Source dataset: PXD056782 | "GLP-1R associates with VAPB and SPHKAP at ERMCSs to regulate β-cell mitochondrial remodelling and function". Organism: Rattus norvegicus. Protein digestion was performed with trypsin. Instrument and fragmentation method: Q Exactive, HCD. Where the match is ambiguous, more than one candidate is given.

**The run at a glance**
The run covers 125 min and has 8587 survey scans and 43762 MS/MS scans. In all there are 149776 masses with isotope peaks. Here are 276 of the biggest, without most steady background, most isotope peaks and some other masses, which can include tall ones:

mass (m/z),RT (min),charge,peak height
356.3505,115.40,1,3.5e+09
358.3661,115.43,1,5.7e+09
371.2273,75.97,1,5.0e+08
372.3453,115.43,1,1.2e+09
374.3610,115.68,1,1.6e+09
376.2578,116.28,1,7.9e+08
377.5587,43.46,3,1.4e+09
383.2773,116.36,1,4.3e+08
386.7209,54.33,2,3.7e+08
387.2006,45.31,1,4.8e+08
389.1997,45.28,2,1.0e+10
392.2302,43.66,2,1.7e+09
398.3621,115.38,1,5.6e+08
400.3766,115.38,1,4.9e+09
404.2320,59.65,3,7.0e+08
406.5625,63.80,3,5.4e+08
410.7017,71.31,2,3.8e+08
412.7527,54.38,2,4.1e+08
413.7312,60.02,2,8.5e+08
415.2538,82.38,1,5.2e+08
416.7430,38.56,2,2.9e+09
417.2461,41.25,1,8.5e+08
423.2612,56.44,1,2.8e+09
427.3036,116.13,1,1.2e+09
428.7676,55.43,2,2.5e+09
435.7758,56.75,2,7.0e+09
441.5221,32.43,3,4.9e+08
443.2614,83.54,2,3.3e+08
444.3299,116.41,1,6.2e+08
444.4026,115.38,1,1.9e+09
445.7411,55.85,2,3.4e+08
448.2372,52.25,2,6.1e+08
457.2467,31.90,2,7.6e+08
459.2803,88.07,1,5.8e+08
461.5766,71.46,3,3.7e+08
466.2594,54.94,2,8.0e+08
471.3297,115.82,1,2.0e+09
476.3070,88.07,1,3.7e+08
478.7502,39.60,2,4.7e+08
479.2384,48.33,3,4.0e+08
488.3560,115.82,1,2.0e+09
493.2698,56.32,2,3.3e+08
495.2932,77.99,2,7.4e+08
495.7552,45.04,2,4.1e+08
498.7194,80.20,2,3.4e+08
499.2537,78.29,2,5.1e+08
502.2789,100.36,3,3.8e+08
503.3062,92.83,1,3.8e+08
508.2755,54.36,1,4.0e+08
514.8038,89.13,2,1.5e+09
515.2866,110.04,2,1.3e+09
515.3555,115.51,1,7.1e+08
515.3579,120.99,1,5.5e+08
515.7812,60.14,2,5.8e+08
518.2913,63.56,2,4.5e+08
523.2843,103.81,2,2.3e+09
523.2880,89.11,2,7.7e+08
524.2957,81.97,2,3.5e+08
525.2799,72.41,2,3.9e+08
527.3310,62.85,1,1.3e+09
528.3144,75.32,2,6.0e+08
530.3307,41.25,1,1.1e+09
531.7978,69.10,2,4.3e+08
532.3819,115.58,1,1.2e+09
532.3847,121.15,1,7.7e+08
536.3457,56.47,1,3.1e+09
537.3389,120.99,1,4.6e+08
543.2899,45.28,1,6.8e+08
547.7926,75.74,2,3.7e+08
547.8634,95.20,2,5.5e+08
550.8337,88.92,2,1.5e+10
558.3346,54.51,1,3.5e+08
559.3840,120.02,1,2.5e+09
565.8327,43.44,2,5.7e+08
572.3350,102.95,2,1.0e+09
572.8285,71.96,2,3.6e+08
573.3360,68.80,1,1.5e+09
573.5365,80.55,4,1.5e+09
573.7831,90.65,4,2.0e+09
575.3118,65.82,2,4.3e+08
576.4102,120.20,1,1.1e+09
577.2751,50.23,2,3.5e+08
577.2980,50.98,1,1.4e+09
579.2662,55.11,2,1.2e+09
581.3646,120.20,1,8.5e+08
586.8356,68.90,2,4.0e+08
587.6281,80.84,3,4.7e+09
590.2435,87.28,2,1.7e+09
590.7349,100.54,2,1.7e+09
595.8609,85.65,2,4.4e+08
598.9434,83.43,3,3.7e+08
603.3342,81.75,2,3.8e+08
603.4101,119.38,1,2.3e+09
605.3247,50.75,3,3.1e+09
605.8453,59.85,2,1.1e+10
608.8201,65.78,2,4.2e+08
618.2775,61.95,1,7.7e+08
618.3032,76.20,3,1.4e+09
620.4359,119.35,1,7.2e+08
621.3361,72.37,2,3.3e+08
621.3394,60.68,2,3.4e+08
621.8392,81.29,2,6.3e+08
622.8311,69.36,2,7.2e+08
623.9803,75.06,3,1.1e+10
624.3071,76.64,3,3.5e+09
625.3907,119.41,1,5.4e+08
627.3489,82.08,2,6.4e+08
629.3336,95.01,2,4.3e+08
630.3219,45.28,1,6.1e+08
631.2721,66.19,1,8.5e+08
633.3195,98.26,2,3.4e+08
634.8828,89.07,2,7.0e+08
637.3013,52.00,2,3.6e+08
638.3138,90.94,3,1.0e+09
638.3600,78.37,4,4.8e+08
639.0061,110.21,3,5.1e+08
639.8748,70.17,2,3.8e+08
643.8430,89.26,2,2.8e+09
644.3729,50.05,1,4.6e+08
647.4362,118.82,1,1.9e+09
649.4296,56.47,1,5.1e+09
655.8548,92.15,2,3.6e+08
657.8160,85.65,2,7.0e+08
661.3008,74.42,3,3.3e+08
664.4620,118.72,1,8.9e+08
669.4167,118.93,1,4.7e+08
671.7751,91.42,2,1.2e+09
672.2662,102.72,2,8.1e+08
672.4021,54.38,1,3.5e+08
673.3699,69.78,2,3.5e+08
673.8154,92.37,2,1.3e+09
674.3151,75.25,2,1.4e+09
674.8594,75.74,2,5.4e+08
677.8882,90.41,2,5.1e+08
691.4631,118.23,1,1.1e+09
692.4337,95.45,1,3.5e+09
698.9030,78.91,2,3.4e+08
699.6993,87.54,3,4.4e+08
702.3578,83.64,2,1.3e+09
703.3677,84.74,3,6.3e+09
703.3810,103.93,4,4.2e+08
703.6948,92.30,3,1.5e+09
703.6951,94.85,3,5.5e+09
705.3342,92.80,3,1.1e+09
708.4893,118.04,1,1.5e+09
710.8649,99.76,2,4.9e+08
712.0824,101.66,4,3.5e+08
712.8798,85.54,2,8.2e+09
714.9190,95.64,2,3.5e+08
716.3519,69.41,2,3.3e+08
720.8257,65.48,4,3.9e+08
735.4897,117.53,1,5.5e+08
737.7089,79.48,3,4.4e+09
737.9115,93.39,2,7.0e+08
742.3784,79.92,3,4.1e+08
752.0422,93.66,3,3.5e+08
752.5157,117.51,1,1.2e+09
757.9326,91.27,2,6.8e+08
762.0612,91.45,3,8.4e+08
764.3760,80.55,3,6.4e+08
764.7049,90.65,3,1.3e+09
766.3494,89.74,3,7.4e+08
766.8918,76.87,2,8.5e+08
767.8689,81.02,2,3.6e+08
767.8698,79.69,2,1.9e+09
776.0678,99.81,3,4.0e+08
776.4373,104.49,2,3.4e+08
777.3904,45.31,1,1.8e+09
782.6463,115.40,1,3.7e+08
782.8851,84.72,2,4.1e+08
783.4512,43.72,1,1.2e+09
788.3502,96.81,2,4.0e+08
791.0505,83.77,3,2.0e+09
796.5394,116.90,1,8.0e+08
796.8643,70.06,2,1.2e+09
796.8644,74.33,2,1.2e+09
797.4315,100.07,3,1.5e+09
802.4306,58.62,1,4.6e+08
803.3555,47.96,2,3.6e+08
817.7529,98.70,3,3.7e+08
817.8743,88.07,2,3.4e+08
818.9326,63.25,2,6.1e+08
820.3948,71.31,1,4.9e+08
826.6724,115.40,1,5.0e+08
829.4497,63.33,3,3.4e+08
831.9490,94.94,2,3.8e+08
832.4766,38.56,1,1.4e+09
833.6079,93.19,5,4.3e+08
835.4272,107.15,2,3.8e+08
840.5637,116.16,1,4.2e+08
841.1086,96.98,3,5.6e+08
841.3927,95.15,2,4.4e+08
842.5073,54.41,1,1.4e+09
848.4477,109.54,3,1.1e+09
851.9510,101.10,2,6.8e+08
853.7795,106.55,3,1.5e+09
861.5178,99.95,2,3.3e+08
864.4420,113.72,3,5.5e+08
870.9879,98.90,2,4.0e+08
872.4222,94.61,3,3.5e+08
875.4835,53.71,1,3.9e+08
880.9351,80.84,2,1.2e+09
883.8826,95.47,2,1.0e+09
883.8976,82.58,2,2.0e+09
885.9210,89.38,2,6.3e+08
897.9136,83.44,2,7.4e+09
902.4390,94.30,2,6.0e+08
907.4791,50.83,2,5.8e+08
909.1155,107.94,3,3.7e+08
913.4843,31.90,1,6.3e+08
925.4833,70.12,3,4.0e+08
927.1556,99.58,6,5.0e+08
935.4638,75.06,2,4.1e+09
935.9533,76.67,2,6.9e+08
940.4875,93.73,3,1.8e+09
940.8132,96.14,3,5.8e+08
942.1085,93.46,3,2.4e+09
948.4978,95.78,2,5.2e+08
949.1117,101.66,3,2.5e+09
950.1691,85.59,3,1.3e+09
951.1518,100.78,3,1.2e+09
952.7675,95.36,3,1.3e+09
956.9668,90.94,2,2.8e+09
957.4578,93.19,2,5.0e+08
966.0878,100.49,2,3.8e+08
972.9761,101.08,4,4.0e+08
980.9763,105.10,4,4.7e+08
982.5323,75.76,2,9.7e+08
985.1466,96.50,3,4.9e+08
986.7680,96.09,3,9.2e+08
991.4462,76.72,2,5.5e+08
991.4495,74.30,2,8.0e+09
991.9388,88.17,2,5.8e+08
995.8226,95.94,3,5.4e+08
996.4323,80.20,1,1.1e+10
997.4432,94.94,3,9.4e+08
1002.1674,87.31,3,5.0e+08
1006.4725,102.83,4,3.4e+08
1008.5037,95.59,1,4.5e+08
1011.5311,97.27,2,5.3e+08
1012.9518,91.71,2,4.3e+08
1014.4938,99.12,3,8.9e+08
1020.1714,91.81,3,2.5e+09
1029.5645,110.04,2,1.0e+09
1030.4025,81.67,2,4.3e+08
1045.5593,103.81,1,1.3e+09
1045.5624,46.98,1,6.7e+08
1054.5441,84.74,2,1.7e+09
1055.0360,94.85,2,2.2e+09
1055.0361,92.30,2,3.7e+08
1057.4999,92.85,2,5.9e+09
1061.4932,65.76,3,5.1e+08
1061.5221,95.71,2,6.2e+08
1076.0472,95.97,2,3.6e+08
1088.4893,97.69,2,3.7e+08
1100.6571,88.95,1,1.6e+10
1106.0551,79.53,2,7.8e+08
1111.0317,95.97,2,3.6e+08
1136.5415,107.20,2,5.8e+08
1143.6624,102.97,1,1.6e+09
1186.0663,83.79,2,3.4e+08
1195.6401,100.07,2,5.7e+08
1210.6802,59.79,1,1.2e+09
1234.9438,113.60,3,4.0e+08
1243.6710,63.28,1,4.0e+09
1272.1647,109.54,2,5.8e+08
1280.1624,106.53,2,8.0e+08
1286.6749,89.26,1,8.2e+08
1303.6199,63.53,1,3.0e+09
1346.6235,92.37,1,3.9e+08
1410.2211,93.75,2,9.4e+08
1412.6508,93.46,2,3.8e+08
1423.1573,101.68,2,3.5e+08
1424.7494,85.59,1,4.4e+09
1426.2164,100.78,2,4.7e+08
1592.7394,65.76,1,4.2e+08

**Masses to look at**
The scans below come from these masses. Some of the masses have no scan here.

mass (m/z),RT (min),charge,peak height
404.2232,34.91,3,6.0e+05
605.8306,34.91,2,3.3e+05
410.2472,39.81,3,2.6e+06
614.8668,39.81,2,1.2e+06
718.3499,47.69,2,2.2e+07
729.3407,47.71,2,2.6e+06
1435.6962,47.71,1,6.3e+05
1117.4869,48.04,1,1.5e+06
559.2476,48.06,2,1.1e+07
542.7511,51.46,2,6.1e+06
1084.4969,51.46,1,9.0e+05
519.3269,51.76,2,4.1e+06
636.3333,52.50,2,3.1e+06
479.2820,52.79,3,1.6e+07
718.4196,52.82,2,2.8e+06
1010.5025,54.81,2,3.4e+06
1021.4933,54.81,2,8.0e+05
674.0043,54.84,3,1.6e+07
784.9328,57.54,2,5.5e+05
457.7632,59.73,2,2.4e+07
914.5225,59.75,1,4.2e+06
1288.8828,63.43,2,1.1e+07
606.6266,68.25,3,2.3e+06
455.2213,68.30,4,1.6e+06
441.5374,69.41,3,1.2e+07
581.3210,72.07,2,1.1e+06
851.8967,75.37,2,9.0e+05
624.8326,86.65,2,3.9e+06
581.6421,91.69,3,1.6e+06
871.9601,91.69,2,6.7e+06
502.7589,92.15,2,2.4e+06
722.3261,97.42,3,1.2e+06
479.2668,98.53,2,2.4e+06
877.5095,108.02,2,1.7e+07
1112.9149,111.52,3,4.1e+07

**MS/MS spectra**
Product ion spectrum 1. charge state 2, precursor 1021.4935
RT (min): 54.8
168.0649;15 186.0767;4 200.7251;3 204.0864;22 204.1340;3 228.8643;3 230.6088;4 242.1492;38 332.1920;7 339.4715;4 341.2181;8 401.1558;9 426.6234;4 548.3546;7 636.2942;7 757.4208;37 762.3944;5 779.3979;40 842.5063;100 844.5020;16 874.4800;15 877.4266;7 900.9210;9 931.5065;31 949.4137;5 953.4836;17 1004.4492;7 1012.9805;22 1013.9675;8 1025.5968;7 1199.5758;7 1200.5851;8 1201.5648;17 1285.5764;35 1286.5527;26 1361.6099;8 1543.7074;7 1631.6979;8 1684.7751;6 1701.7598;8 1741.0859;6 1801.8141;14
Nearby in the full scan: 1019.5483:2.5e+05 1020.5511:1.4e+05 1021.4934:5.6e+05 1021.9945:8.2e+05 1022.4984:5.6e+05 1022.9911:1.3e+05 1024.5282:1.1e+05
Call: LQVASDENYKDPTNLQGK and a sodium ion in place of a proton (+21.982 Da), position not fixed by the fragments
Probability: 0.40
Labelled peaks:
| m/z | ion |
|---|---|
| 204.1340 | y2 |
| 242.1492 | b2 |
| 332.1920 | y3 |
| 341.2181 | b3 |
| 636.2942 | b6 |
| 757.4208 | y7 |
| 900.9210 | y16++ |
| 1012.9805 | parent-NH3++ |
| 1285.5764 | b11 |
| 1543.7074 | y13 |
| 1701.7598 | y15 |

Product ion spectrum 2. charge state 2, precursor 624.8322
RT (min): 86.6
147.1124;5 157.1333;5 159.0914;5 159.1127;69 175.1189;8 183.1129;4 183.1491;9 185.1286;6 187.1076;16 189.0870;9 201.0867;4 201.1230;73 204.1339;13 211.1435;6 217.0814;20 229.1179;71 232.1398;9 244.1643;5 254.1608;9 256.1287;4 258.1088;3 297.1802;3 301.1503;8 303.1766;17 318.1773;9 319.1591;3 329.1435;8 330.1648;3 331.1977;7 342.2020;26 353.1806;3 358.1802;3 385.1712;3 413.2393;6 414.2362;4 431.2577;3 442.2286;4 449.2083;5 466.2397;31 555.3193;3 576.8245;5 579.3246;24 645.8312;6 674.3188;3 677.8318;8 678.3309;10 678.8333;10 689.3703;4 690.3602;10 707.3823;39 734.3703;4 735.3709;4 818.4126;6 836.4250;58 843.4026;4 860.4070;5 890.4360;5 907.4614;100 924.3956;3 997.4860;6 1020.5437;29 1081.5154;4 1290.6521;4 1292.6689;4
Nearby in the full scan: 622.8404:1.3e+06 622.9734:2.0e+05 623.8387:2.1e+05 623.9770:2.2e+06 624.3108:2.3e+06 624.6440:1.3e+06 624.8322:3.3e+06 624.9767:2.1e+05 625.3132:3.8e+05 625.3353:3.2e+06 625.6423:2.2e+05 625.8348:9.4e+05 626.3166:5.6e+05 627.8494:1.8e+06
Call: DLLAEQLYAGR
Probability: 0.99
Labelled peaks:
| m/z | ion |
|---|---|
| 157.1333 | int(LA-CO) |
| 175.1189 | y1 |
| 185.1286 | int(LA) |
| 201.0867 | int(AE) |
| 201.1230 | a2 |
| 229.1179 | b2 |
| 232.1398 | y2 |
| 258.1088 | int(EQ) |
| 303.1766 | y3 |
| 329.1435 | int(AEQ) |
| 342.2020 | b3 |
| 413.2393 | b4 |
| 442.2286 | int(LAEQ) |
| 466.2397 | y4 |
| 579.3246 | y5 |
| 690.3602 | y6-NH3 |
| 707.3823 | y6 |
| 818.4126 | y7-H2O |
| 836.4250 | y7 |
| 890.4360 | y8-NH3 |
| 907.4614 | y8 |
| 1020.5437 | y9 |

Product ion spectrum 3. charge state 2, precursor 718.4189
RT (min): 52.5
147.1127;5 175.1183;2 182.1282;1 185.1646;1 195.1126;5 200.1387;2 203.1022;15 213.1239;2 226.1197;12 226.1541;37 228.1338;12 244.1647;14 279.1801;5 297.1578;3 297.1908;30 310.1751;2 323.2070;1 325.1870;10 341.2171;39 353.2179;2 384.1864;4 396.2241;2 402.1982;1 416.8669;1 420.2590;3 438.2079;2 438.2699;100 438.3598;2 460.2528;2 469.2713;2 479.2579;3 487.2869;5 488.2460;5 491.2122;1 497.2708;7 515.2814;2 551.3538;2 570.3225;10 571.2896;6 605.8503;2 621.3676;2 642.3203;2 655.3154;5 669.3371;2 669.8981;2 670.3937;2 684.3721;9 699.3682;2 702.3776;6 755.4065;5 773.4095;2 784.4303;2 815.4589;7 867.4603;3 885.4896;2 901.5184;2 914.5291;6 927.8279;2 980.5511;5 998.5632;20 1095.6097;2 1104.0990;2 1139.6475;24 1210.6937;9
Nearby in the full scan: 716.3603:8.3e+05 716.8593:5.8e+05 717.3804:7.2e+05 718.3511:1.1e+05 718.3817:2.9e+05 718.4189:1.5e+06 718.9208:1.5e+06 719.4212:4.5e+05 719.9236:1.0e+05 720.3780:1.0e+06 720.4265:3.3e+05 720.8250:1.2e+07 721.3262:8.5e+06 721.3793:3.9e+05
Call: PKAPQVYTIPPPK
Probability: 0.99
Labelled peaks:
| m/z | ion |
|---|---|
| 147.1127 | y1 |
| 195.1126 | int(PP) |
| 200.1387 | int(KA) |
| 226.1197 | int(PQ) |
| 226.1541 | b2 |
| 228.1338 | int(QV) |
| 244.1647 | y2 |
| 279.1801 | b3-H2O |
| 297.1908 | b3 |
| 323.2070 | y3-H2O |
| 325.1870 | int(PQV) |
| 341.2171 | y3 |
| 396.2241 | int(APQV) |
| 420.2590 | y4-H2O |
| 438.2699 | y4 |
| 488.2460 | int(PQVY) |
| 551.3538 | y5 |
| 570.3225 | y10++ |
| 605.8503 | y11++ |
| 621.3676 | b6 |
| 669.8981 | y12++ |
| 670.3937 | y12++ isotope |
| 702.3776 | int(PQVYTI) |
| 784.4303 | b7 |
| 815.4589 | y7 |
| 867.4603 | b8-H2O |
| 885.4896 | b8 |
| 914.5291 | y8 |
| 980.5511 | b9-H2O |
| 998.5632 | b9 |
| 1095.6097 | b10 |
| 1139.6475 | y10 |
| 1210.6937 | y11 |

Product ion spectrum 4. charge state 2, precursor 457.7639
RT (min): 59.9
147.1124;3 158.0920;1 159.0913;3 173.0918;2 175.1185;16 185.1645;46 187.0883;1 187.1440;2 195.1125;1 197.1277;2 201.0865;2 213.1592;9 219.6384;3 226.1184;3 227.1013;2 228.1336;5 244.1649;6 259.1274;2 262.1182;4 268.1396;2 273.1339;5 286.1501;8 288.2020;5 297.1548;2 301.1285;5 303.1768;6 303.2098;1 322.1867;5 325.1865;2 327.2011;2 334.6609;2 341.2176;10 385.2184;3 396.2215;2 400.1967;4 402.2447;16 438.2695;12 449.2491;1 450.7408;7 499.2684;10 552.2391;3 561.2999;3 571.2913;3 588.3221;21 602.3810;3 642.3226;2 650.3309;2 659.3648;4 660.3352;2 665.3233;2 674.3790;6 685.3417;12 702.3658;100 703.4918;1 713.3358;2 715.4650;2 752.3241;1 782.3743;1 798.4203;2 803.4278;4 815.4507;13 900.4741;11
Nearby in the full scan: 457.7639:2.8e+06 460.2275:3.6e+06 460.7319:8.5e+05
Call: VINWVQR
Probability: 0.99
Labelled peaks:
| m/z | ion |
|---|---|
| 158.0920 | y1-NH3 |
| 159.0913 | W immonium |
| 175.1185 | y1 |
| 185.1645 | a2 |
| 213.1592 | b2 |
| 228.1336 | int(IN) |
| 273.1339 | int(NW-CO) |
| 286.1501 | y2-NH3 |
| 301.1285 | int(NW) |
| 303.1768 | y2 |
| 327.2011 | b3 |
| 385.2184 | y3-NH3 |
| 400.1967 | int(NWV) |
| 402.2447 | y3 |
| 449.2491 | parent-NH3++ |
| 571.2913 | y4-NH3 |
| 588.3221 | y4 |
| 685.3417 | y5-NH3 |
| 702.3658 | y5 |
| 798.4203 | y6-NH3 |
| 815.4507 | y6 |

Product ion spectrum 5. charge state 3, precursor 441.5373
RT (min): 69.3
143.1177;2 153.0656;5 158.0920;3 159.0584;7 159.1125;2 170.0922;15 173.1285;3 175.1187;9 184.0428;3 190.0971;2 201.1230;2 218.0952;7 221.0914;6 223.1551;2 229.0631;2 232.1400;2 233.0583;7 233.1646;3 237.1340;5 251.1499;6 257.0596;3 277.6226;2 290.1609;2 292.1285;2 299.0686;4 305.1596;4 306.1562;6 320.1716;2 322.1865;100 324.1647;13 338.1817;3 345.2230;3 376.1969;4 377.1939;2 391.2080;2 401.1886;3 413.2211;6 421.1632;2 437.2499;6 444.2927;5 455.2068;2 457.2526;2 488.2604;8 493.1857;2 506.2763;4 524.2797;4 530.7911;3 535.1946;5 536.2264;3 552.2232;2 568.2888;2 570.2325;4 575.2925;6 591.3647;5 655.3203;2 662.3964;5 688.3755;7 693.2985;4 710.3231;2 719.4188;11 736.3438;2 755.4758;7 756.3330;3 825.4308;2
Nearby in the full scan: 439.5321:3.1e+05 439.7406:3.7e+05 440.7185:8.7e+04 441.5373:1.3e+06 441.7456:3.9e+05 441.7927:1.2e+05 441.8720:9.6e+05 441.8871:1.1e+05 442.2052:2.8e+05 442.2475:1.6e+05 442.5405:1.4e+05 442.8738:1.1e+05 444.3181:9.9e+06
Call: not identified

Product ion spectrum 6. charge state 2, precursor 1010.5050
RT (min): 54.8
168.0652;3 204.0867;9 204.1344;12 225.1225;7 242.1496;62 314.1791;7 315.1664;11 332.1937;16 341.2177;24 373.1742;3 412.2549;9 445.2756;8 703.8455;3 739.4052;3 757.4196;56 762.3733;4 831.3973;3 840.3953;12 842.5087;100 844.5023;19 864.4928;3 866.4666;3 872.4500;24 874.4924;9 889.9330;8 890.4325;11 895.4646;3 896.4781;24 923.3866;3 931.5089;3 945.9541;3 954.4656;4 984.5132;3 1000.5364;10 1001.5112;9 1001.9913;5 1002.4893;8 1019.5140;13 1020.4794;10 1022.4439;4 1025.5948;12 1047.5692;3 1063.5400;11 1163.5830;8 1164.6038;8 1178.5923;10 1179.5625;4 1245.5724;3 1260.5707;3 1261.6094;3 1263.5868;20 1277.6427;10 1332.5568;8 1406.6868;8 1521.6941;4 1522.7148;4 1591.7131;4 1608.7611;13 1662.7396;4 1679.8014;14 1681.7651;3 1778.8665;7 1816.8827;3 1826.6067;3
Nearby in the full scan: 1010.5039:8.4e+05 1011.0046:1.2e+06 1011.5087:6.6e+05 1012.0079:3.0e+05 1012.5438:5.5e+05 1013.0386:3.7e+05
Call: LQVASDENYKDPTNLQGK
Probability: 0.99
Labelled peaks:
| m/z | ion |
|---|---|
| 204.1344 | y2 |
| 225.1225 | b2-NH3 |
| 242.1496 | b2 |
| 314.1791 | y3-H2O |
| 315.1664 | y3-NH3 |
| 332.1937 | y3 |
| 341.2177 | b3 |
| 373.1742 | int(VASD) |
| 412.2549 | b4 |
| 445.2756 | y4 |
| 703.8455 | y12++ |
| 739.4052 | y7-H2O |
| 757.4196 | y7 |
| 831.3973 | y15-H2O++ |
| 840.3953 | y15++ |
| 872.4500 | y8 |
| 889.9330 | y16++ |
| 890.4325 | y16++ isotope |
| 1000.5364 | y9 |
| 1001.5112 | parent-H2O++ |
| 1001.9913 | parent-NH3++ |
| 1002.4893 | parent-NH3++ isotope |
| 1020.4794 | b9 |
| 1163.5830 | y10 |
| 1245.5724 | b11-H2O |
| 1263.5868 | b11 |
| 1277.6427 | y11 |
| 1406.6868 | y12 |
| 1521.6941 | y13 |
| 1591.7131 | y14-NH3 |
| 1608.7611 | y14 |
| 1662.7396 | y15-NH3 |
| 1679.8014 | y15 |
| 1778.8665 | y16 |
| 1816.8827 | b16 |

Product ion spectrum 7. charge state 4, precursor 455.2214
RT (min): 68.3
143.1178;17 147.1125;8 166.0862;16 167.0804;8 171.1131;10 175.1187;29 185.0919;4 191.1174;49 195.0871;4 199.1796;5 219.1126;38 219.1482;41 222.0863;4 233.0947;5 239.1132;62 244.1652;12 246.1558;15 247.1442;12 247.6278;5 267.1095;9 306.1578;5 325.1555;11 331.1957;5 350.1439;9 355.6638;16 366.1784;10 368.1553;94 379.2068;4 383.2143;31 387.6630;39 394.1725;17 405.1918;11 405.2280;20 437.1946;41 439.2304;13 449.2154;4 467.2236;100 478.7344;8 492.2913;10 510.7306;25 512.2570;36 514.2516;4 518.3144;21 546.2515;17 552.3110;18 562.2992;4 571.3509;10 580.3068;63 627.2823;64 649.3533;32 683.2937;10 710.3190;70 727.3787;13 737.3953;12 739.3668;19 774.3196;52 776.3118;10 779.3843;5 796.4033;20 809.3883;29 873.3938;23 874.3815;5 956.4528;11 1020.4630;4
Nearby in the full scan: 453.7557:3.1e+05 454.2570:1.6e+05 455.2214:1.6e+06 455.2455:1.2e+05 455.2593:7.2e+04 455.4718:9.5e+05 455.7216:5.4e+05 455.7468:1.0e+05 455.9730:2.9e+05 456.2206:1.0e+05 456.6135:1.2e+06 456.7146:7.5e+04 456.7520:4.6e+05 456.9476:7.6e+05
Call: THEVIFAFVM[Oxidation]DEHAR
Probability: 0.99
Labelled peaks:
| m/z | ion |
|---|---|
| 175.1187 | y1 |
| 191.1174 | int(FA-CO) |
| 219.1126 | int(FA) |
| 219.1482 | int(FV-CO) |
| 239.1132 | b2 |
| 246.1558 | y2 |
| 247.1442 | int(FV) |
| 247.6278 | y4-H2O++ |
| 267.1095 | int(HE) |
| 350.1439 | b3-H2O |
| 355.6638 | y6-CH4SO++ |
| 366.1784 | int(HEV) |
| 368.1553 | b3 |
| 383.2143 | y3 |
| 387.6630 | y6++ |
| 437.1946 | y7++ |
| 439.2304 | a4 |
| 449.2154 | b4-H2O |
| 467.2236 | b4 |
| 478.7344 | y8-CH4SO++ |
| 510.7306 | y8++ |
| 512.2570 | y4 |
| 514.2516 | y9-CH4SO++ |
| 546.2515 | y9++ |
| 552.3110 | a5 |
| 562.2992 | b5-H2O |
| 580.3068 | b5 |
| 627.2823 | y5 |
| 710.3190 | y6-CH4SO |
| 727.3787 | b6 |
| 774.3196 | y6 |
| 809.3883 | y7-CH4SO |
| 873.3938 | y7 |
| 956.4528 | y8-CH4SO |
| 1020.4630 | y8 |

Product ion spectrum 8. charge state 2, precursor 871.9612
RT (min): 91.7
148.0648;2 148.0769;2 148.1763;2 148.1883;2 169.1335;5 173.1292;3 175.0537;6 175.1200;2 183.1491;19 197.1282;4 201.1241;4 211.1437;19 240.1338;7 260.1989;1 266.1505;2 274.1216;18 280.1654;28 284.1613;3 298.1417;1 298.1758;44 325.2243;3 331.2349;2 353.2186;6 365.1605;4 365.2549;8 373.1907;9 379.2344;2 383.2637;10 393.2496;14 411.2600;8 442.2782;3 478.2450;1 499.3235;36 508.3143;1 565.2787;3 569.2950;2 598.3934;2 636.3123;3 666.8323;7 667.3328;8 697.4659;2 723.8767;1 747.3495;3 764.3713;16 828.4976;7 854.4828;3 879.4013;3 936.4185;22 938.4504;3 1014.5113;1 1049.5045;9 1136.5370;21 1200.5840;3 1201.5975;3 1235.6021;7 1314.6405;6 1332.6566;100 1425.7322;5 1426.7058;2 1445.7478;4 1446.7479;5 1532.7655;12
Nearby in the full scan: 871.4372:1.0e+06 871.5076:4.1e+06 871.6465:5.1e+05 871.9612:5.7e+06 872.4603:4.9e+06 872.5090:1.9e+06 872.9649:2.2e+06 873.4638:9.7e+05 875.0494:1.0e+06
Call: PLSLPVSLGDQASISCR
Probability: 0.99
Labelled peaks:
| m/z | ion |
|---|---|
| 169.1335 | int(PV-CO) |
| 173.1292 | int(LS-CO) |
| 175.1200 | y1 |
| 183.1491 | a2 |
| 197.1282 | int(PV) |
| 201.1241 | int(LS) |
| 211.1437 | b2 |
| 266.1505 | int(PVS-H2O) |
| 280.1654 | b3-H2O |
| 284.1613 | int(PVS) |
| 298.1758 | b3 |
| 365.1605 | y3 |
| 383.2637 | a4 |
| 393.2496 | b4-H2O |
| 411.2600 | b4 |
| 478.2450 | y4 |
| 508.3143 | b5 |
| 565.2787 | y5 |
| 569.2950 | int(PVSLGD) |
| 636.3123 | y6 |
| 666.8323 | y13++ |
| 667.3328 | y13++ isotope |
| 747.3495 | y7-NH3 |
| 764.3713 | y7 |
| 879.4013 | y8 |
| 936.4185 | y9 |
| 1049.5045 | y10 |
| 1136.5370 | y11 |
| 1235.6021 | y12 |
| 1314.6405 | y13-H2O |
| 1332.6566 | y13 |
| 1445.7478 | y14 |
| 1446.7479 | y14 isotope |
| 1532.7655 | y15 |

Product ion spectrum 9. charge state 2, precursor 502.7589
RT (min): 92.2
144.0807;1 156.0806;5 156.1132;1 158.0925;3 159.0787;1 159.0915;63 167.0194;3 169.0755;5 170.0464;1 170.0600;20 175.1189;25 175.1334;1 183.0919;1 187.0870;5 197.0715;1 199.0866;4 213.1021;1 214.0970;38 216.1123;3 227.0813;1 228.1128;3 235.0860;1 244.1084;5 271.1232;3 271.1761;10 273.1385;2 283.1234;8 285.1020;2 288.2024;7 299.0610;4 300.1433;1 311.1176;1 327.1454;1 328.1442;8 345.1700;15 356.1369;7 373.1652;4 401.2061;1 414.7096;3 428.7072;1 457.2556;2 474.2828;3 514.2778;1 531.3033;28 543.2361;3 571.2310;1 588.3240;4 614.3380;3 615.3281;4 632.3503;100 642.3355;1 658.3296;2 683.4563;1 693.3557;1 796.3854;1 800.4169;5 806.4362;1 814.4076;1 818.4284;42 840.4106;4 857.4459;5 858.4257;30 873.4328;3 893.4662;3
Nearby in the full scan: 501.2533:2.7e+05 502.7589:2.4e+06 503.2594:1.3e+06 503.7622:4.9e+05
Call: WWTGWIR
Probability: 0.99
Labelled peaks:
| m/z | ion |
|---|---|
| 158.0925 | y1-NH3 |
| 159.0915 | W immonium |
| 175.1189 | y1 |
| 216.1123 | int(GW-CO) |
| 244.1084 | int(GW) |
| 271.1761 | y2-NH3 |
| 288.2024 | y2 |
| 345.1700 | a2 |
| 373.1652 | b2 |
| 401.2061 | y6-NH3++ |
| 457.2556 | y3-NH3 |
| 474.2828 | y3 |
| 514.2778 | y4-NH3 |
| 531.3033 | y4 |
| 614.3380 | y5-H2O |
| 615.3281 | y5-NH3 |
| 632.3503 | y5 |
| 800.4169 | y6-H2O |
| 818.4284 | y6 |

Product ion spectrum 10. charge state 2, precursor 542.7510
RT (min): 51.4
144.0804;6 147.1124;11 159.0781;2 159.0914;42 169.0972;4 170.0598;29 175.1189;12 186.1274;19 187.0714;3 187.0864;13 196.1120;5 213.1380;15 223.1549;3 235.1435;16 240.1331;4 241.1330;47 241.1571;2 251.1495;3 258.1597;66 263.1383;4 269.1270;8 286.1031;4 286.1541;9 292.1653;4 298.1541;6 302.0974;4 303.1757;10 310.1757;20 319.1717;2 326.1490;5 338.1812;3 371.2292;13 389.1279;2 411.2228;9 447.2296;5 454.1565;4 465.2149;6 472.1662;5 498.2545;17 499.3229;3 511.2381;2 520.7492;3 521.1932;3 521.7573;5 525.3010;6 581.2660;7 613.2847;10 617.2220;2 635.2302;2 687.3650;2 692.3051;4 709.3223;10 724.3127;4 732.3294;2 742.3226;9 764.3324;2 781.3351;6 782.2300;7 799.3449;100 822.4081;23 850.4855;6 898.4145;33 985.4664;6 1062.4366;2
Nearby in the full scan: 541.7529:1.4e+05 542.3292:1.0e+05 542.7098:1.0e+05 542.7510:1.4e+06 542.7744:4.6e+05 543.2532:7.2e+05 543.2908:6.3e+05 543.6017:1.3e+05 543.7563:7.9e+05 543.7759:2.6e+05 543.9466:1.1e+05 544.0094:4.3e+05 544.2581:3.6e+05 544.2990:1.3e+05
Call: WVGEDSTYK
Probability: 0.99
Labelled peaks:
| m/z | ion |
|---|---|
| 147.1124 | y1 |
| 159.0914 | W immonium |
| 187.0714 | int(GE) |
| 258.1597 | a2 |
| 286.1541 | b2 |
| 292.1653 | y2-H2O |
| 302.0974 | int(GED) |
| 310.1757 | y2 |
| 389.1279 | int(GEDS) |
| 411.2228 | y3 |
| 498.2545 | y4 |
| 613.2847 | y5 |
| 724.3127 | y6-H2O |
| 742.3226 | y6 |
| 781.3351 | y7-H2O |
| 799.3449 | y7 |
| 898.4145 | y8 |

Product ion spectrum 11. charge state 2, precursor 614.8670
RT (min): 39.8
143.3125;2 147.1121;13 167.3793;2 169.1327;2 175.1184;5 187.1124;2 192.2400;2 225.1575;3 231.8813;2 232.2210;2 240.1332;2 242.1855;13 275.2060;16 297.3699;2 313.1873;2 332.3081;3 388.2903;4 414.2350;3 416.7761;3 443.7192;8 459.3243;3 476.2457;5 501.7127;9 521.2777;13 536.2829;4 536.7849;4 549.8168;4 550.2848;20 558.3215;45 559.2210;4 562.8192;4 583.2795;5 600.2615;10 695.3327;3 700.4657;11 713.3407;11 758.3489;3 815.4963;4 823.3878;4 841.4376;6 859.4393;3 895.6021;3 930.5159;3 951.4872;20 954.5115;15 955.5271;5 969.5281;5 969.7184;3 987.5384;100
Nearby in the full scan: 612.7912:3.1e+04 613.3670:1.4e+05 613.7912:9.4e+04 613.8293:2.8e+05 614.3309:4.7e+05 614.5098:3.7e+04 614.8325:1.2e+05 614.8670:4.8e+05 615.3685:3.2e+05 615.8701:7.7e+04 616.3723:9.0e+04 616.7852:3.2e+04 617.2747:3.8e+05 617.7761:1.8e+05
Call: LKGDDLQAIKK
Probability: 0.99
Labelled peaks:
| m/z | ion |
|---|---|
| 147.1121 | y1 |
| 225.1575 | b2-NH3 |
| 242.1855 | b2 |
| 275.2060 | y2 |
| 313.1873 | int(LQA) |
| 388.2903 | y3 |
| 414.2350 | b4 |
| 459.3243 | y4 |
| 549.8168 | y10-NH3++ |
| 558.3215 | y10++ |
| 700.4657 | y6 |
| 815.4963 | y7 |
| 841.4376 | b8 |
| 930.5159 | y8 |
| 954.5115 | b9 |
| 969.5281 | y9-H2O |
| 987.5384 | y9 |

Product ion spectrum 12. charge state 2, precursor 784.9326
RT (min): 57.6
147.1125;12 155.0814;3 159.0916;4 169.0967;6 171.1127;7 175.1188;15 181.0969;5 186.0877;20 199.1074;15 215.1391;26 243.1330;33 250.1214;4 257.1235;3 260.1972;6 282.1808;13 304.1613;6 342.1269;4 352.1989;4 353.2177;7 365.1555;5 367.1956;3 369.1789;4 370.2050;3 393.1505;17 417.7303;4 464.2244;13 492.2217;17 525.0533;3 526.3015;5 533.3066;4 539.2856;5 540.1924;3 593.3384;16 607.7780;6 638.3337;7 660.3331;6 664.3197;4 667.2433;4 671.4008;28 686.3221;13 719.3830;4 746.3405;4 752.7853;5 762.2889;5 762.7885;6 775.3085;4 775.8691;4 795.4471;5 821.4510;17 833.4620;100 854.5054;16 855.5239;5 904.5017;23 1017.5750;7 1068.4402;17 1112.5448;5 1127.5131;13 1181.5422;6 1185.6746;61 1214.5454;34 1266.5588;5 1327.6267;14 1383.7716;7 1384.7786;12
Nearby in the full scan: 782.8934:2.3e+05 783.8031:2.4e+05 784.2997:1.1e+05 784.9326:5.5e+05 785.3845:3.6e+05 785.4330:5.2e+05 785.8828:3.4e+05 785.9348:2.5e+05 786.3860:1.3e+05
Call: GQPTPALAPGPAPAPAR
Probability: 0.90
Labelled peaks:
| m/z | ion |
|---|---|
| 175.1188 | y1 |
| 186.0877 | b2 |
| 282.1808 | int(PAL) |
| 353.2177 | int(PALA) |
| 367.1956 | int(PTPA) |
| 593.3384 | y13++ |
| 833.4620 | b9 |
| 904.5017 | y10 |
| 1017.5750 | y11 |
| 1185.6746 | y13 |
| 1383.7716 | y15 |

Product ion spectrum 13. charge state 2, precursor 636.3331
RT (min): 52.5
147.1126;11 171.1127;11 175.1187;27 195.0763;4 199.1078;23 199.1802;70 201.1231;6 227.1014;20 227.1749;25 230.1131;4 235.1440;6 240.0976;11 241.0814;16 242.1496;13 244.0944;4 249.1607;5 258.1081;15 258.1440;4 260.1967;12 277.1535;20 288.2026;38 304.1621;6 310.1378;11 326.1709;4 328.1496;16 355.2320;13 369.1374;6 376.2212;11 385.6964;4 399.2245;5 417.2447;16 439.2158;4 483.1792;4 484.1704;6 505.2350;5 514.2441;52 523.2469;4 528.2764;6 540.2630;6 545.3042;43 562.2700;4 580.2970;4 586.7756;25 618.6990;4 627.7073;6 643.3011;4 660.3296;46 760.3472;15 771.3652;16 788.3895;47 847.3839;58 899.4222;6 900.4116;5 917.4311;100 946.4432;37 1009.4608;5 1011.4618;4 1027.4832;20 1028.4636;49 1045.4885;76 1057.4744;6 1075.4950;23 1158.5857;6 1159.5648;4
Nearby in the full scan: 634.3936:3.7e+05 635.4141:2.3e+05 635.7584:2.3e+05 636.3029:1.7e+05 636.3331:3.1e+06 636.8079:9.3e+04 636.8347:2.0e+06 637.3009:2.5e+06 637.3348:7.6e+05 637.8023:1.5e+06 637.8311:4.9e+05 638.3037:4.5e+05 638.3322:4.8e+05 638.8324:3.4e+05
Call: LLQEQDQELR
Probability: 0.99
Labelled peaks:
| m/z | ion |
|---|---|
| 175.1187 | y1 |
| 199.1802 | a2 |
| 227.1749 | b2 |
| 230.1131 | int(QE-CO) |
| 240.0976 | int(QE-H2O) |
| 242.1496 | int(LQ) |
| 244.0944 | int(QD) |
| 258.1081 | int(QE) |
| 288.2026 | y2 |
| 355.2320 | b3 |
| 385.6964 | y6-H2O++ |
| 417.2447 | y3 |
| 514.2441 | y8-H2O++ |
| 523.2469 | y8++ |
| 528.2764 | y4-NH3 |
| 545.3042 | y4 |
| 643.3011 | y5-NH3 |
| 660.3296 | y5 |
| 771.3652 | y6-NH3 |
| 788.3895 | y6 |
| 899.4222 | y7-H2O |
| 900.4116 | y7-NH3 |
| 917.4311 | y7 |
| 1027.4832 | y8-H2O |
| 1028.4636 | y8-NH3 |
| 1045.4885 | y8 |
Looks chimeric with: TPEVSGYTYEK, 2+, precursor 637.30. Ions: y1 147.1126, b2 199.1078, b3 328.1496, y3 439.2158, y4 540.2630, y6 760.3472, y7 847.3839, y8 946.4432, y9 1075.4950

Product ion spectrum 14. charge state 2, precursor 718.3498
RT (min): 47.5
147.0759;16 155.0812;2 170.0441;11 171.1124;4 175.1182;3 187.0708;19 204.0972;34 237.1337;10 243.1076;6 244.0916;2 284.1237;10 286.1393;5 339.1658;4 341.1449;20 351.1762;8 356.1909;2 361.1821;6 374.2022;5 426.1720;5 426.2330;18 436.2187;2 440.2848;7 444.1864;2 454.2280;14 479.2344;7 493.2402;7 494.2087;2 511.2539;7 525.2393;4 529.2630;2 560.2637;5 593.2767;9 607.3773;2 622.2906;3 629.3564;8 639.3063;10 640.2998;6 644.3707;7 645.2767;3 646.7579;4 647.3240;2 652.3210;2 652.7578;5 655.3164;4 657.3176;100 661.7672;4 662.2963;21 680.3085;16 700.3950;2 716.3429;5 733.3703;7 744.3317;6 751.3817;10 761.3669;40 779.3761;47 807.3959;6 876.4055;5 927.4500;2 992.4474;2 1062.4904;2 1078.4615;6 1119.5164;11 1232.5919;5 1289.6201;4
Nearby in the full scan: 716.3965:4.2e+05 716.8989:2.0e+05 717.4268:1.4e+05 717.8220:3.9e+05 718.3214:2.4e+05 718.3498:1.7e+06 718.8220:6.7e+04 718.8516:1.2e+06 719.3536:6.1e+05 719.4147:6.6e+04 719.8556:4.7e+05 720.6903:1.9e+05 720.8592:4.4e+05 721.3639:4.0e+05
Call: VHNQNSVPGEGLGQ
Probability: 0.99
Labelled peaks:
| m/z | ion |
|---|---|
| 147.0759 | y1 |
| 155.0812 | int(PG) |
| 187.0708 | y2-NH3 |
| 204.0972 | y2 |
| 237.1337 | b2 |
| 243.1076 | int(NQ) |
| 244.0916 | int(GEG) |
| 284.1237 | int(PGE) |
| 341.1449 | int(PGEG) |
| 351.1762 | b3 |
| 356.1909 | y4-H2O |
| 374.2022 | y4 |
| 454.2280 | int(PGEGL) |
| 479.2344 | b4 |
| 494.2087 | int(HNQN) |
| 560.2637 | y6 |
| 593.2767 | b5 |
| 639.3063 | y7-H2O |
| 657.3176 | y7 |
| 662.2963 | b6-H2O |
| 680.3085 | b6 |
| 751.3817 | a7 |
| 761.3669 | b7-H2O |
| 779.3761 | b7 |
| 1062.4904 | b10 |
| 1119.5164 | b11 |
| 1232.5919 | b12 |
| 1289.6201 | b13 |
Looks chimeric with: LGDASDTEAVDGER, 2+, precursor 717.82. Ions: b2 171.1124, y1 175.1182, b3 286.1393, y3 361.1821, y8 876.4055, y10 1078.4615

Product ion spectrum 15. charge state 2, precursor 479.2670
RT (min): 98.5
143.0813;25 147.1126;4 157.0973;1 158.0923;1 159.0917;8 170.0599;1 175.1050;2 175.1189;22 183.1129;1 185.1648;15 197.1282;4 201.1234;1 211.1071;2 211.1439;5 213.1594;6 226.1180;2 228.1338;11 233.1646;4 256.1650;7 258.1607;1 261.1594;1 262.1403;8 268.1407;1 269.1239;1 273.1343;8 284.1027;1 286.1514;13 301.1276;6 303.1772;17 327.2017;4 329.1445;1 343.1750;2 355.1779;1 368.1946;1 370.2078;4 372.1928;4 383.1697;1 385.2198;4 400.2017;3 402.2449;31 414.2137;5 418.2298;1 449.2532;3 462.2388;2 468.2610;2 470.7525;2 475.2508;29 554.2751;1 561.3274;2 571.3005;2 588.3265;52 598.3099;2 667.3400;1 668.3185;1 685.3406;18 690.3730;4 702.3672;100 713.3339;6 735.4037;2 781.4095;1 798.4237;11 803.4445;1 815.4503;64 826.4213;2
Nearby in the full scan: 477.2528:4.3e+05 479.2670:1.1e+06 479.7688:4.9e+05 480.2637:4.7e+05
Compared with scan 4, the neutral mass is about 43.01 Da heavier. Shared peaks include scan 4's y1, y2, y3, y4, y5 and y6. Shifted by that mass: scan 4's b2 to 256.1650, b3 to 370.2078.
Call: [Carbamyl]-VINWVQR
Probability: 0.90
Labelled peaks:
| m/z | ion |
|---|---|
| 143.0813 | b1 |
| 158.0923 | y1-NH3 |
| 159.0917 | W immonium |
| 175.1189 | y1 |
| 228.1338 | int(IN) |
| 256.1650 | b2 |
| 273.1343 | int(NW-CO) |
| 286.1514 | y2-NH3 |
| 301.1276 | int(NW) |
| 303.1772 | y2 |
| 343.1750 | y5-NH3++ |
| 370.2078 | b3 |
| 385.2198 | y3-NH3 |
| 402.2449 | y3 |
| 414.2137 | int(INW) |
| 470.7525 | parent-NH3++ |
| 571.3005 | y4-NH3 |
| 588.3265 | y4 |
| 685.3406 | y5-NH3 |
| 702.3672 | y5 |
| 798.4237 | y6-NH3 |
| 815.4503 | y6 |

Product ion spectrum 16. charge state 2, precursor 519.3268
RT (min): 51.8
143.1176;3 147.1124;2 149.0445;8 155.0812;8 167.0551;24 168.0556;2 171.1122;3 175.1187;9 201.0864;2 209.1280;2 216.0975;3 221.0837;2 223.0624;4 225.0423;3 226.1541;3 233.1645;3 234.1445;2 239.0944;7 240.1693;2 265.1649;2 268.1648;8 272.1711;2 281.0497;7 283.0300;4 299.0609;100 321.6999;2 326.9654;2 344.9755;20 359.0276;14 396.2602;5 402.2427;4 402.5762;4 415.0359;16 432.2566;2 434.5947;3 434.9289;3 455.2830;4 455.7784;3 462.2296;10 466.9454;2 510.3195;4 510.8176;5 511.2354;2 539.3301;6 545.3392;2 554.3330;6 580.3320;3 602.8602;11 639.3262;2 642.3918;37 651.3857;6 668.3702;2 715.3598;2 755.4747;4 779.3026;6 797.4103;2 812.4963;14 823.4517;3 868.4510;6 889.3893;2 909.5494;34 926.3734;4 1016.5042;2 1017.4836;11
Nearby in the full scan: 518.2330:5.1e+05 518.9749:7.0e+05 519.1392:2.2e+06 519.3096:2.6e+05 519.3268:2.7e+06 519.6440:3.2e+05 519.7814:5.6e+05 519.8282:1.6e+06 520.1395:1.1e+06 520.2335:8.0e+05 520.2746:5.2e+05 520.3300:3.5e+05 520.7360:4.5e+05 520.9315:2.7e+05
Call: KPGLPLSVAR
Probability: 0.99
Labelled peaks:
| m/z | ion |
|---|---|
| 175.1187 | y1 |
| 209.1280 | b2-NH3 |
| 226.1541 | b2 |
| 265.1649 | b3-H2O |
| 268.1648 | int(PGL) |
| 321.6999 | y6++ |
| 396.2602 | b4 |
| 432.2566 | y4 |
| 455.2830 | y9++ |
| 510.3195 | parent-H2O++ |
| 510.8176 | parent-NH3++ |
| 545.3392 | y5 |
| 642.3918 | y6 |
| 755.4747 | y7 |
| 812.4963 | y8 |
| 909.5494 | y9 |
Looks chimeric with: AVAEEPPGLR, 2+, precursor 519.78. Ions: b2 171.1122, y5 539.3301, y6 668.3702, y7 797.4103, y8 868.4510

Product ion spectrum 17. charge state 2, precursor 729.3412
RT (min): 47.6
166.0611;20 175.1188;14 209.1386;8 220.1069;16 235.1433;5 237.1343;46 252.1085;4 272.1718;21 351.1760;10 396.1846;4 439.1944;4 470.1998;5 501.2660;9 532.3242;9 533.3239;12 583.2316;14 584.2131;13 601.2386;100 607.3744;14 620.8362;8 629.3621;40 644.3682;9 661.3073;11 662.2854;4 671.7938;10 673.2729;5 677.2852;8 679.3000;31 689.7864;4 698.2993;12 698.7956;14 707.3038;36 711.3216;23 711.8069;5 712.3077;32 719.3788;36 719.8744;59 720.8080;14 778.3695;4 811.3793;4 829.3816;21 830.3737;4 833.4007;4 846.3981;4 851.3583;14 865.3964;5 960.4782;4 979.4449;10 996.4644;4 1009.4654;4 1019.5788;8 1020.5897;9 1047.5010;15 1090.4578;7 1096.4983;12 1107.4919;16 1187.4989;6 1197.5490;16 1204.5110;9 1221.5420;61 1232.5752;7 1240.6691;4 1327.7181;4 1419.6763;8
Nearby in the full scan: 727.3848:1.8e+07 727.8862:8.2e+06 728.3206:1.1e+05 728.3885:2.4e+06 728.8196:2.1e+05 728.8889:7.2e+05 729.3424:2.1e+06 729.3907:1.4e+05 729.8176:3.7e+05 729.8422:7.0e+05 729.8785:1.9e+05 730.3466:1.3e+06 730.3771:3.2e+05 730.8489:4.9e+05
Call: VHNQNSVPGEGLGQ with a sodium ion in place of a proton (+21.982 Da); the site is not settled
Probability: 0.40
Labelled peaks:
| m/z | ion |
|---|---|
| 209.1386 | a2 |
| 237.1343 | b2 |
| 351.1760 | b3 |
| 679.3000 | y7 |
| 778.3695 | y8 |
| 865.3964 | y9 |
| 979.4449 | y10 |
| 1090.4578 | y11-NH3 |
| 1107.4919 | y11 |
| 1204.5110 | y12-NH3 |
| 1221.5420 | y12 |

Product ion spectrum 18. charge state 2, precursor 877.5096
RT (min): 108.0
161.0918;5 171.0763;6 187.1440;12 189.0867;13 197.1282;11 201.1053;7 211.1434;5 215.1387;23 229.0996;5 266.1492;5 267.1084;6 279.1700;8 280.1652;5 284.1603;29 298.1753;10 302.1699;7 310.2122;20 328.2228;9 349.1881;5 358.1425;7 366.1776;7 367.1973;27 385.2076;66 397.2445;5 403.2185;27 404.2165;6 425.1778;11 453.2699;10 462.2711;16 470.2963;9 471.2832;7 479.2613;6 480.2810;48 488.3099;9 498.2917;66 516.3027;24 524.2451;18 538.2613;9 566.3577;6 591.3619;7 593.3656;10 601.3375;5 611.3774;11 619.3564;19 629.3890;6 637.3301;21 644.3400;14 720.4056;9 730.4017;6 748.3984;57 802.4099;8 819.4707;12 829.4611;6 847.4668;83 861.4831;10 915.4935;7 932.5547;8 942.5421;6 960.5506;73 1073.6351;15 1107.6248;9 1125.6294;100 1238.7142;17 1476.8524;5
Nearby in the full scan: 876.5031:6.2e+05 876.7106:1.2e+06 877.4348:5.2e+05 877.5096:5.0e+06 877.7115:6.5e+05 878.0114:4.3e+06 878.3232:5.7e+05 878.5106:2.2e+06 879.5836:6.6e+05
Call: STLTLIPLLGTHEVIF
Probability: 0.99
Labelled peaks:
| m/z | ion |
|---|---|
| 161.0918 | a2 |
| 171.0763 | b2-H2O |
| 189.0867 | b2 |
| 279.1700 | y2 |
| 284.1603 | b3-H2O |
| 302.1699 | b3 |
| 310.2122 | int(LTL-H2O) |
| 328.2228 | int(LTL) |
| 366.1776 | int(HEV) |
| 385.2076 | b4-H2O |
| 403.2185 | b4 |
| 425.1778 | int(GTHE) |
| 479.2613 | int(HEVI) |
| 488.3099 | a5 |
| 498.2917 | b5-H2O |
| 516.3027 | b5 |
| 611.3774 | b6-H2O |
| 619.3564 | int(PLLGTH) |
| 629.3890 | b6 |
| 644.3400 | y5 |
| 802.4099 | y7 |
| 915.4935 | y8 |
| 1107.6248 | y10-H2O |
| 1125.6294 | y10 |
| 1238.7142 | y11 |

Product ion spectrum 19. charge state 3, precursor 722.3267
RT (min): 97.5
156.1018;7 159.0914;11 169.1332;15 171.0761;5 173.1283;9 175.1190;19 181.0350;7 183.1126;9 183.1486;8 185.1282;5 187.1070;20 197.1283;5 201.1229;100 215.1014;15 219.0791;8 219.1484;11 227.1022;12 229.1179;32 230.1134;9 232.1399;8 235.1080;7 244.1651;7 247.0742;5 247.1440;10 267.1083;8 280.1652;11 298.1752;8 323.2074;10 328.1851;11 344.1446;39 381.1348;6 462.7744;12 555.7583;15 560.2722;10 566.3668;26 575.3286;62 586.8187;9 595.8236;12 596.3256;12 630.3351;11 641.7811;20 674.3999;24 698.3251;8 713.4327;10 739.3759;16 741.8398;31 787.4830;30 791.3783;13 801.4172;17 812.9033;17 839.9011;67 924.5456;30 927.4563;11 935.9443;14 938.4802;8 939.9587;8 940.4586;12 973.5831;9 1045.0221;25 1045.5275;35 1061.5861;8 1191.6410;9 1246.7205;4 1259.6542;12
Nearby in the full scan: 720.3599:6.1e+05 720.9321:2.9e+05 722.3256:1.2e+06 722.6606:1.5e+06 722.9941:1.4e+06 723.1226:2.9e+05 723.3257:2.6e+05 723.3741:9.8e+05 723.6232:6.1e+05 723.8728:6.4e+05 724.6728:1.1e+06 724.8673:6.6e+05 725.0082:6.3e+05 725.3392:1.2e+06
Call: DIDM[Oxidation]FSM[Oxidation]CEHHLVPFVGR
Probability: 0.99
Labelled peaks:
| m/z | ion |
|---|---|
| 175.1190 | y1 |
| 201.1229 | a2 |
| 229.1179 | b2 |
| 232.1399 | y2 |
| 344.1446 | b3 |
| 462.7744 | y8++ |
| 575.3286 | y5 |
| 586.8187 | y10-H2O++ |
| 595.8236 | y10++ |
| 596.3256 | y10++ isotope |
| 674.3999 | y6 |
| 787.4830 | y7 |
| 924.5456 | y8 |
| 1061.5861 | y9 |

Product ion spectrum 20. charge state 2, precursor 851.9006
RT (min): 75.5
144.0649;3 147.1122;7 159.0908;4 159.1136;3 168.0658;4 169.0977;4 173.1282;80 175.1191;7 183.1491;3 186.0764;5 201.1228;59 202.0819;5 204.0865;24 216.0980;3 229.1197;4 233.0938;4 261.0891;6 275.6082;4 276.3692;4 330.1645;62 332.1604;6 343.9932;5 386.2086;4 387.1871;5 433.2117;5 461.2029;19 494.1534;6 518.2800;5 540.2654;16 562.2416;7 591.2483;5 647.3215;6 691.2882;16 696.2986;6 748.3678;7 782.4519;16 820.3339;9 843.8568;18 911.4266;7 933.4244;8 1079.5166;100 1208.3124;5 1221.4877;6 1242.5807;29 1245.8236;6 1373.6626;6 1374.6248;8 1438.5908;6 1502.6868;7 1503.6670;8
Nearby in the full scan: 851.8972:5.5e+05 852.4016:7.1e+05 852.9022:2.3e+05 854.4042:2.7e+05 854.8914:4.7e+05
Call: TVEMYPAYTEEELK
Probability: 0.99
Labelled peaks:
| m/z | ion |
|---|---|
| 147.1122 | y1 |
| 169.0977 | int(PA) |
| 173.1282 | a2 |
| 201.1228 | b2 |
| 233.0938 | int(EM-CO) |
| 261.0891 | int(EM) |
| 330.1645 | b3 |
| 332.1604 | int(YPA) |
| 433.2117 | a4 |
| 461.2029 | b4 |
| 518.2800 | y4 |
| 540.2654 | y9++ |
| 647.3215 | y5 |
| 691.2882 | int(PAYTEE) |
| 748.3678 | y6 |
| 911.4266 | y7 |
| 1079.5166 | y9 |
| 1242.5807 | y10 |

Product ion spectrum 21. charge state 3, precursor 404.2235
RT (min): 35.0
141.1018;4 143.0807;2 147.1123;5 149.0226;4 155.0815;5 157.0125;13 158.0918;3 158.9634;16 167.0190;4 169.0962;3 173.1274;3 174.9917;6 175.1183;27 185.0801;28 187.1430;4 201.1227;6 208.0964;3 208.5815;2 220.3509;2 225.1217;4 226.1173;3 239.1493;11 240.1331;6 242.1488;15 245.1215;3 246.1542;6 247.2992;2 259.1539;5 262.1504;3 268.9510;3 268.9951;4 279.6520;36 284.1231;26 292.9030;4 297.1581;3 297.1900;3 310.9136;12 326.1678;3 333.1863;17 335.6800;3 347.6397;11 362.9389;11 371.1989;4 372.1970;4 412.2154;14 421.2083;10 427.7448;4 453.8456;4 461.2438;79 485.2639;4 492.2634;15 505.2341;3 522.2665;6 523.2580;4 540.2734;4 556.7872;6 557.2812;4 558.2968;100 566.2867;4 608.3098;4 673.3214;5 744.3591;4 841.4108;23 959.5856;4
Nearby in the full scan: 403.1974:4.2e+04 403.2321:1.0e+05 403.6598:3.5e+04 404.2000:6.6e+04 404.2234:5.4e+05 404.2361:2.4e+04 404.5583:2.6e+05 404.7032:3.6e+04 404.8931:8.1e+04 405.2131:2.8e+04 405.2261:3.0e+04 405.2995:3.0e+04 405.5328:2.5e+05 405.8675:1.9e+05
Call: LQKPADPGAASR
Probability: 0.99
Labelled peaks:
| m/z | ion |
|---|---|
| 141.1018 | int(PA-CO) |
| 143.0807 | int(AA) |
| 155.0815 | int(PG) |
| 158.0918 | y1-NH3 |
| 169.0962 | int(PA) |
| 175.1183 | y1 |
| 225.1217 | b2-NH3 |
| 226.1173 | int(PGA) |
| 242.1488 | b2 |
| 245.1215 | y2-NH3 |
| 262.1504 | y2 |
| 279.6520 | y6++ |
| 284.1231 | int(PAD) |
| 297.1900 | int(KPA) |
| 333.1863 | y3 |
| 412.2154 | int(KPAD) |
| 421.2083 | y9++ |
| 461.2438 | y5 |
| 558.2968 | y6 |
| 673.3214 | y7 |
| 744.3591 | y8 |
| 841.4108 | y9 |

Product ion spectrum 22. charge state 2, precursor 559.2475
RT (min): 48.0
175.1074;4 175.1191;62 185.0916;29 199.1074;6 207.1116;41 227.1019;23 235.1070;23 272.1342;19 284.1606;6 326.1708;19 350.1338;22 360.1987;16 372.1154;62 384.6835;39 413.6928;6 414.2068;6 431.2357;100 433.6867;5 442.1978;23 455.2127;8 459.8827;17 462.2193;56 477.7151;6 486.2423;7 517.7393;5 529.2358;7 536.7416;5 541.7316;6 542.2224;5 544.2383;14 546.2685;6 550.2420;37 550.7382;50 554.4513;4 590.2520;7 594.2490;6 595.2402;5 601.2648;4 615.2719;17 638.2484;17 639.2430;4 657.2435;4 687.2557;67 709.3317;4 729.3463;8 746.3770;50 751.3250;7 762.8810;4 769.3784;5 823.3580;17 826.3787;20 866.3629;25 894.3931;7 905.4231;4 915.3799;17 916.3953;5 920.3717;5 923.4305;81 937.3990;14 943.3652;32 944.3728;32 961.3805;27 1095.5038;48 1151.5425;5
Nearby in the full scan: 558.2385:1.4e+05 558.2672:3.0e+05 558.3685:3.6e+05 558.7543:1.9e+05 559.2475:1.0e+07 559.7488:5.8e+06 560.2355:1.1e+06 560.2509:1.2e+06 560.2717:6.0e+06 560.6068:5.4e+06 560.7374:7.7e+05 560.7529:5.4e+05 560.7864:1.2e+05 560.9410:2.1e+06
Call: YADLSDAANR and a sodium ion in place of a proton (+21.982 Da), position not fixed by the fragments
Probability: 0.90
Labelled peaks:
| m/z | ion |
|---|---|
| 175.1191 | y1 |
| 207.1116 | a2 |
| 235.1070 | b2 |
| 272.1342 | y2-NH3 |
| 360.1987 | y3 |
| 372.1154 | b3 |
| 414.2068 | y4-NH3 |
| 431.2357 | y4 |
| 433.6867 | y8-NH3++ |
| 442.1978 | y8++ |
| 477.7151 | y9++ |
| 529.2358 | y5-NH3 |
| 546.2685 | y5 |
| 550.2420 | parent-H2O++ |
| 550.7382 | parent-NH3++ |
| 687.2557 | b6 |
| 729.3463 | y7-NH3 |
| 746.3770 | y7 |
| 866.3629 | y8-NH3 |
| 915.3799 | a9 |
| 937.3990 | y9-NH3 |
| 943.3652 | b9 |
| 944.3728 | b9 isotope |

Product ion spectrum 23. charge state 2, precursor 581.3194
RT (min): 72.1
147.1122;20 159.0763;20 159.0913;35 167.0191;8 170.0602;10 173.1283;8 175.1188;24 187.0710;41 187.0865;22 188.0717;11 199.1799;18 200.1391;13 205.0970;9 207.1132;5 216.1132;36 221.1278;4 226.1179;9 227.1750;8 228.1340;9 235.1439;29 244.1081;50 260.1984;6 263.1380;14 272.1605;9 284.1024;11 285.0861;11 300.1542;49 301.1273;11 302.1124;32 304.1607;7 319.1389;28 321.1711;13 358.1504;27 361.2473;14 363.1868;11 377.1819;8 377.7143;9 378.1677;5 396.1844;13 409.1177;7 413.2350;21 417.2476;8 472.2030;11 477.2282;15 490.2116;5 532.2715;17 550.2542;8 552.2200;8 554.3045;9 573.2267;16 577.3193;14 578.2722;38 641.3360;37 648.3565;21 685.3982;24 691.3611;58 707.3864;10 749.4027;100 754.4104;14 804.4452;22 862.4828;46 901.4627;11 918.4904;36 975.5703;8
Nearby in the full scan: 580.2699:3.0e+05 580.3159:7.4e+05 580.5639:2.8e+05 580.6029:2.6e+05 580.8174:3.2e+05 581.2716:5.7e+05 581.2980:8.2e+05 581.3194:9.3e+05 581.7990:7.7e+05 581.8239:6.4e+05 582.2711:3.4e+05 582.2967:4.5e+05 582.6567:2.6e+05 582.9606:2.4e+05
Call: DALITASETLK
Probability: 0.99
Labelled peaks:
| m/z | ion |
|---|---|
| 147.1122 | y1 |
| 159.0763 | a2 |
| 187.0710 | b2 |
| 260.1984 | y2 |
| 272.1605 | a3 |
| 300.1542 | b3 |
| 361.2473 | y3 |
| 413.2350 | b4 |
| 577.3193 | y5 |
| 648.3565 | y6 |
| 749.4027 | y7 |
| 862.4828 | y8 |
| 975.5703 | y9 |
Looks chimeric with: GWNILTNSEK, 2+, precursor 581.30. Ions: b2 244.1081, b3 358.1504, y3 363.1868, y4 477.2282, y6 691.3611, y7 804.4452, y8 918.4904

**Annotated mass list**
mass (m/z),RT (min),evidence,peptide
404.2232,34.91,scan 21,LQKPADPGAASR
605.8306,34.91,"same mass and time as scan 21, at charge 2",LQKPADPGAASR
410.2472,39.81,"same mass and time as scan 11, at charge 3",LKGDDLQAIKK
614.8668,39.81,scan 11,LKGDDLQAIKK
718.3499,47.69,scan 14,VHNQNSVPGEGLGQ
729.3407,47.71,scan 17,"VHNQNSVPGEGLGQ plus a sodium ion in place of a proton (+21.982 Da), site not determined (only a guess)"
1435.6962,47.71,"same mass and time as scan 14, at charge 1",VHNQNSVPGEGLGQ
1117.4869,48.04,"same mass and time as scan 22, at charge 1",YADLSDAANR + a sodium ion in place of a proton (+21.982 Da) (site open)
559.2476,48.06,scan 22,"YADLSDAANR, carrying a sodium ion in place of a proton (+21.982 Da) at an undetermined site"
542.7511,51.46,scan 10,WVGEDSTYK
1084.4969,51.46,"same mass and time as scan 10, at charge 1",WVGEDSTYK
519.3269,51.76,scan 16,KPGLPLSVAR
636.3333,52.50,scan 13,LLQEQDQELR
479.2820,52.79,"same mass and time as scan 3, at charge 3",PKAPQVYTIPPPK
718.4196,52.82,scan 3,PKAPQVYTIPPPK
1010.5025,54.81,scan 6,LQVASDENYKDPTNLQGK
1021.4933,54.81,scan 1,LQVASDENYKDPTNLQGK with a sodium ion in place of a proton (+21.982 Da); the site is not settled (only a guess)
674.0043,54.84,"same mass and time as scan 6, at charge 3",LQVASDENYKDPTNLQGK
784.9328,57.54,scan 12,GQPTPALAPGPAPAPAR
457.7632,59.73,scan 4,VINWVQR
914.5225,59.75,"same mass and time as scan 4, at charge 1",VINWVQR
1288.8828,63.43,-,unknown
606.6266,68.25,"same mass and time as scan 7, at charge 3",THEVIFAFVM[Oxidation]DEHAR
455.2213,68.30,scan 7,THEVIFAFVM[Oxidation]DEHAR
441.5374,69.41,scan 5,unknown
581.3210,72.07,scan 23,DALITASETLK
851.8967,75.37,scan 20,TVEMYPAYTEEELK
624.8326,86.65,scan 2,DLLAEQLYAGR
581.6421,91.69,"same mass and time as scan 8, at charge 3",PLSLPVSLGDQASISCR
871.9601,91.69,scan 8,PLSLPVSLGDQASISCR
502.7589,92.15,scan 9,WWTGWIR
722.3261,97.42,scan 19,DIDM[Oxidation]FSM[Oxidation]CEHHLVPFVGR
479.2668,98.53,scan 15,[Carbamyl]-VINWVQR
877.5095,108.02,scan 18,STLTLIPLLGTHEVIF
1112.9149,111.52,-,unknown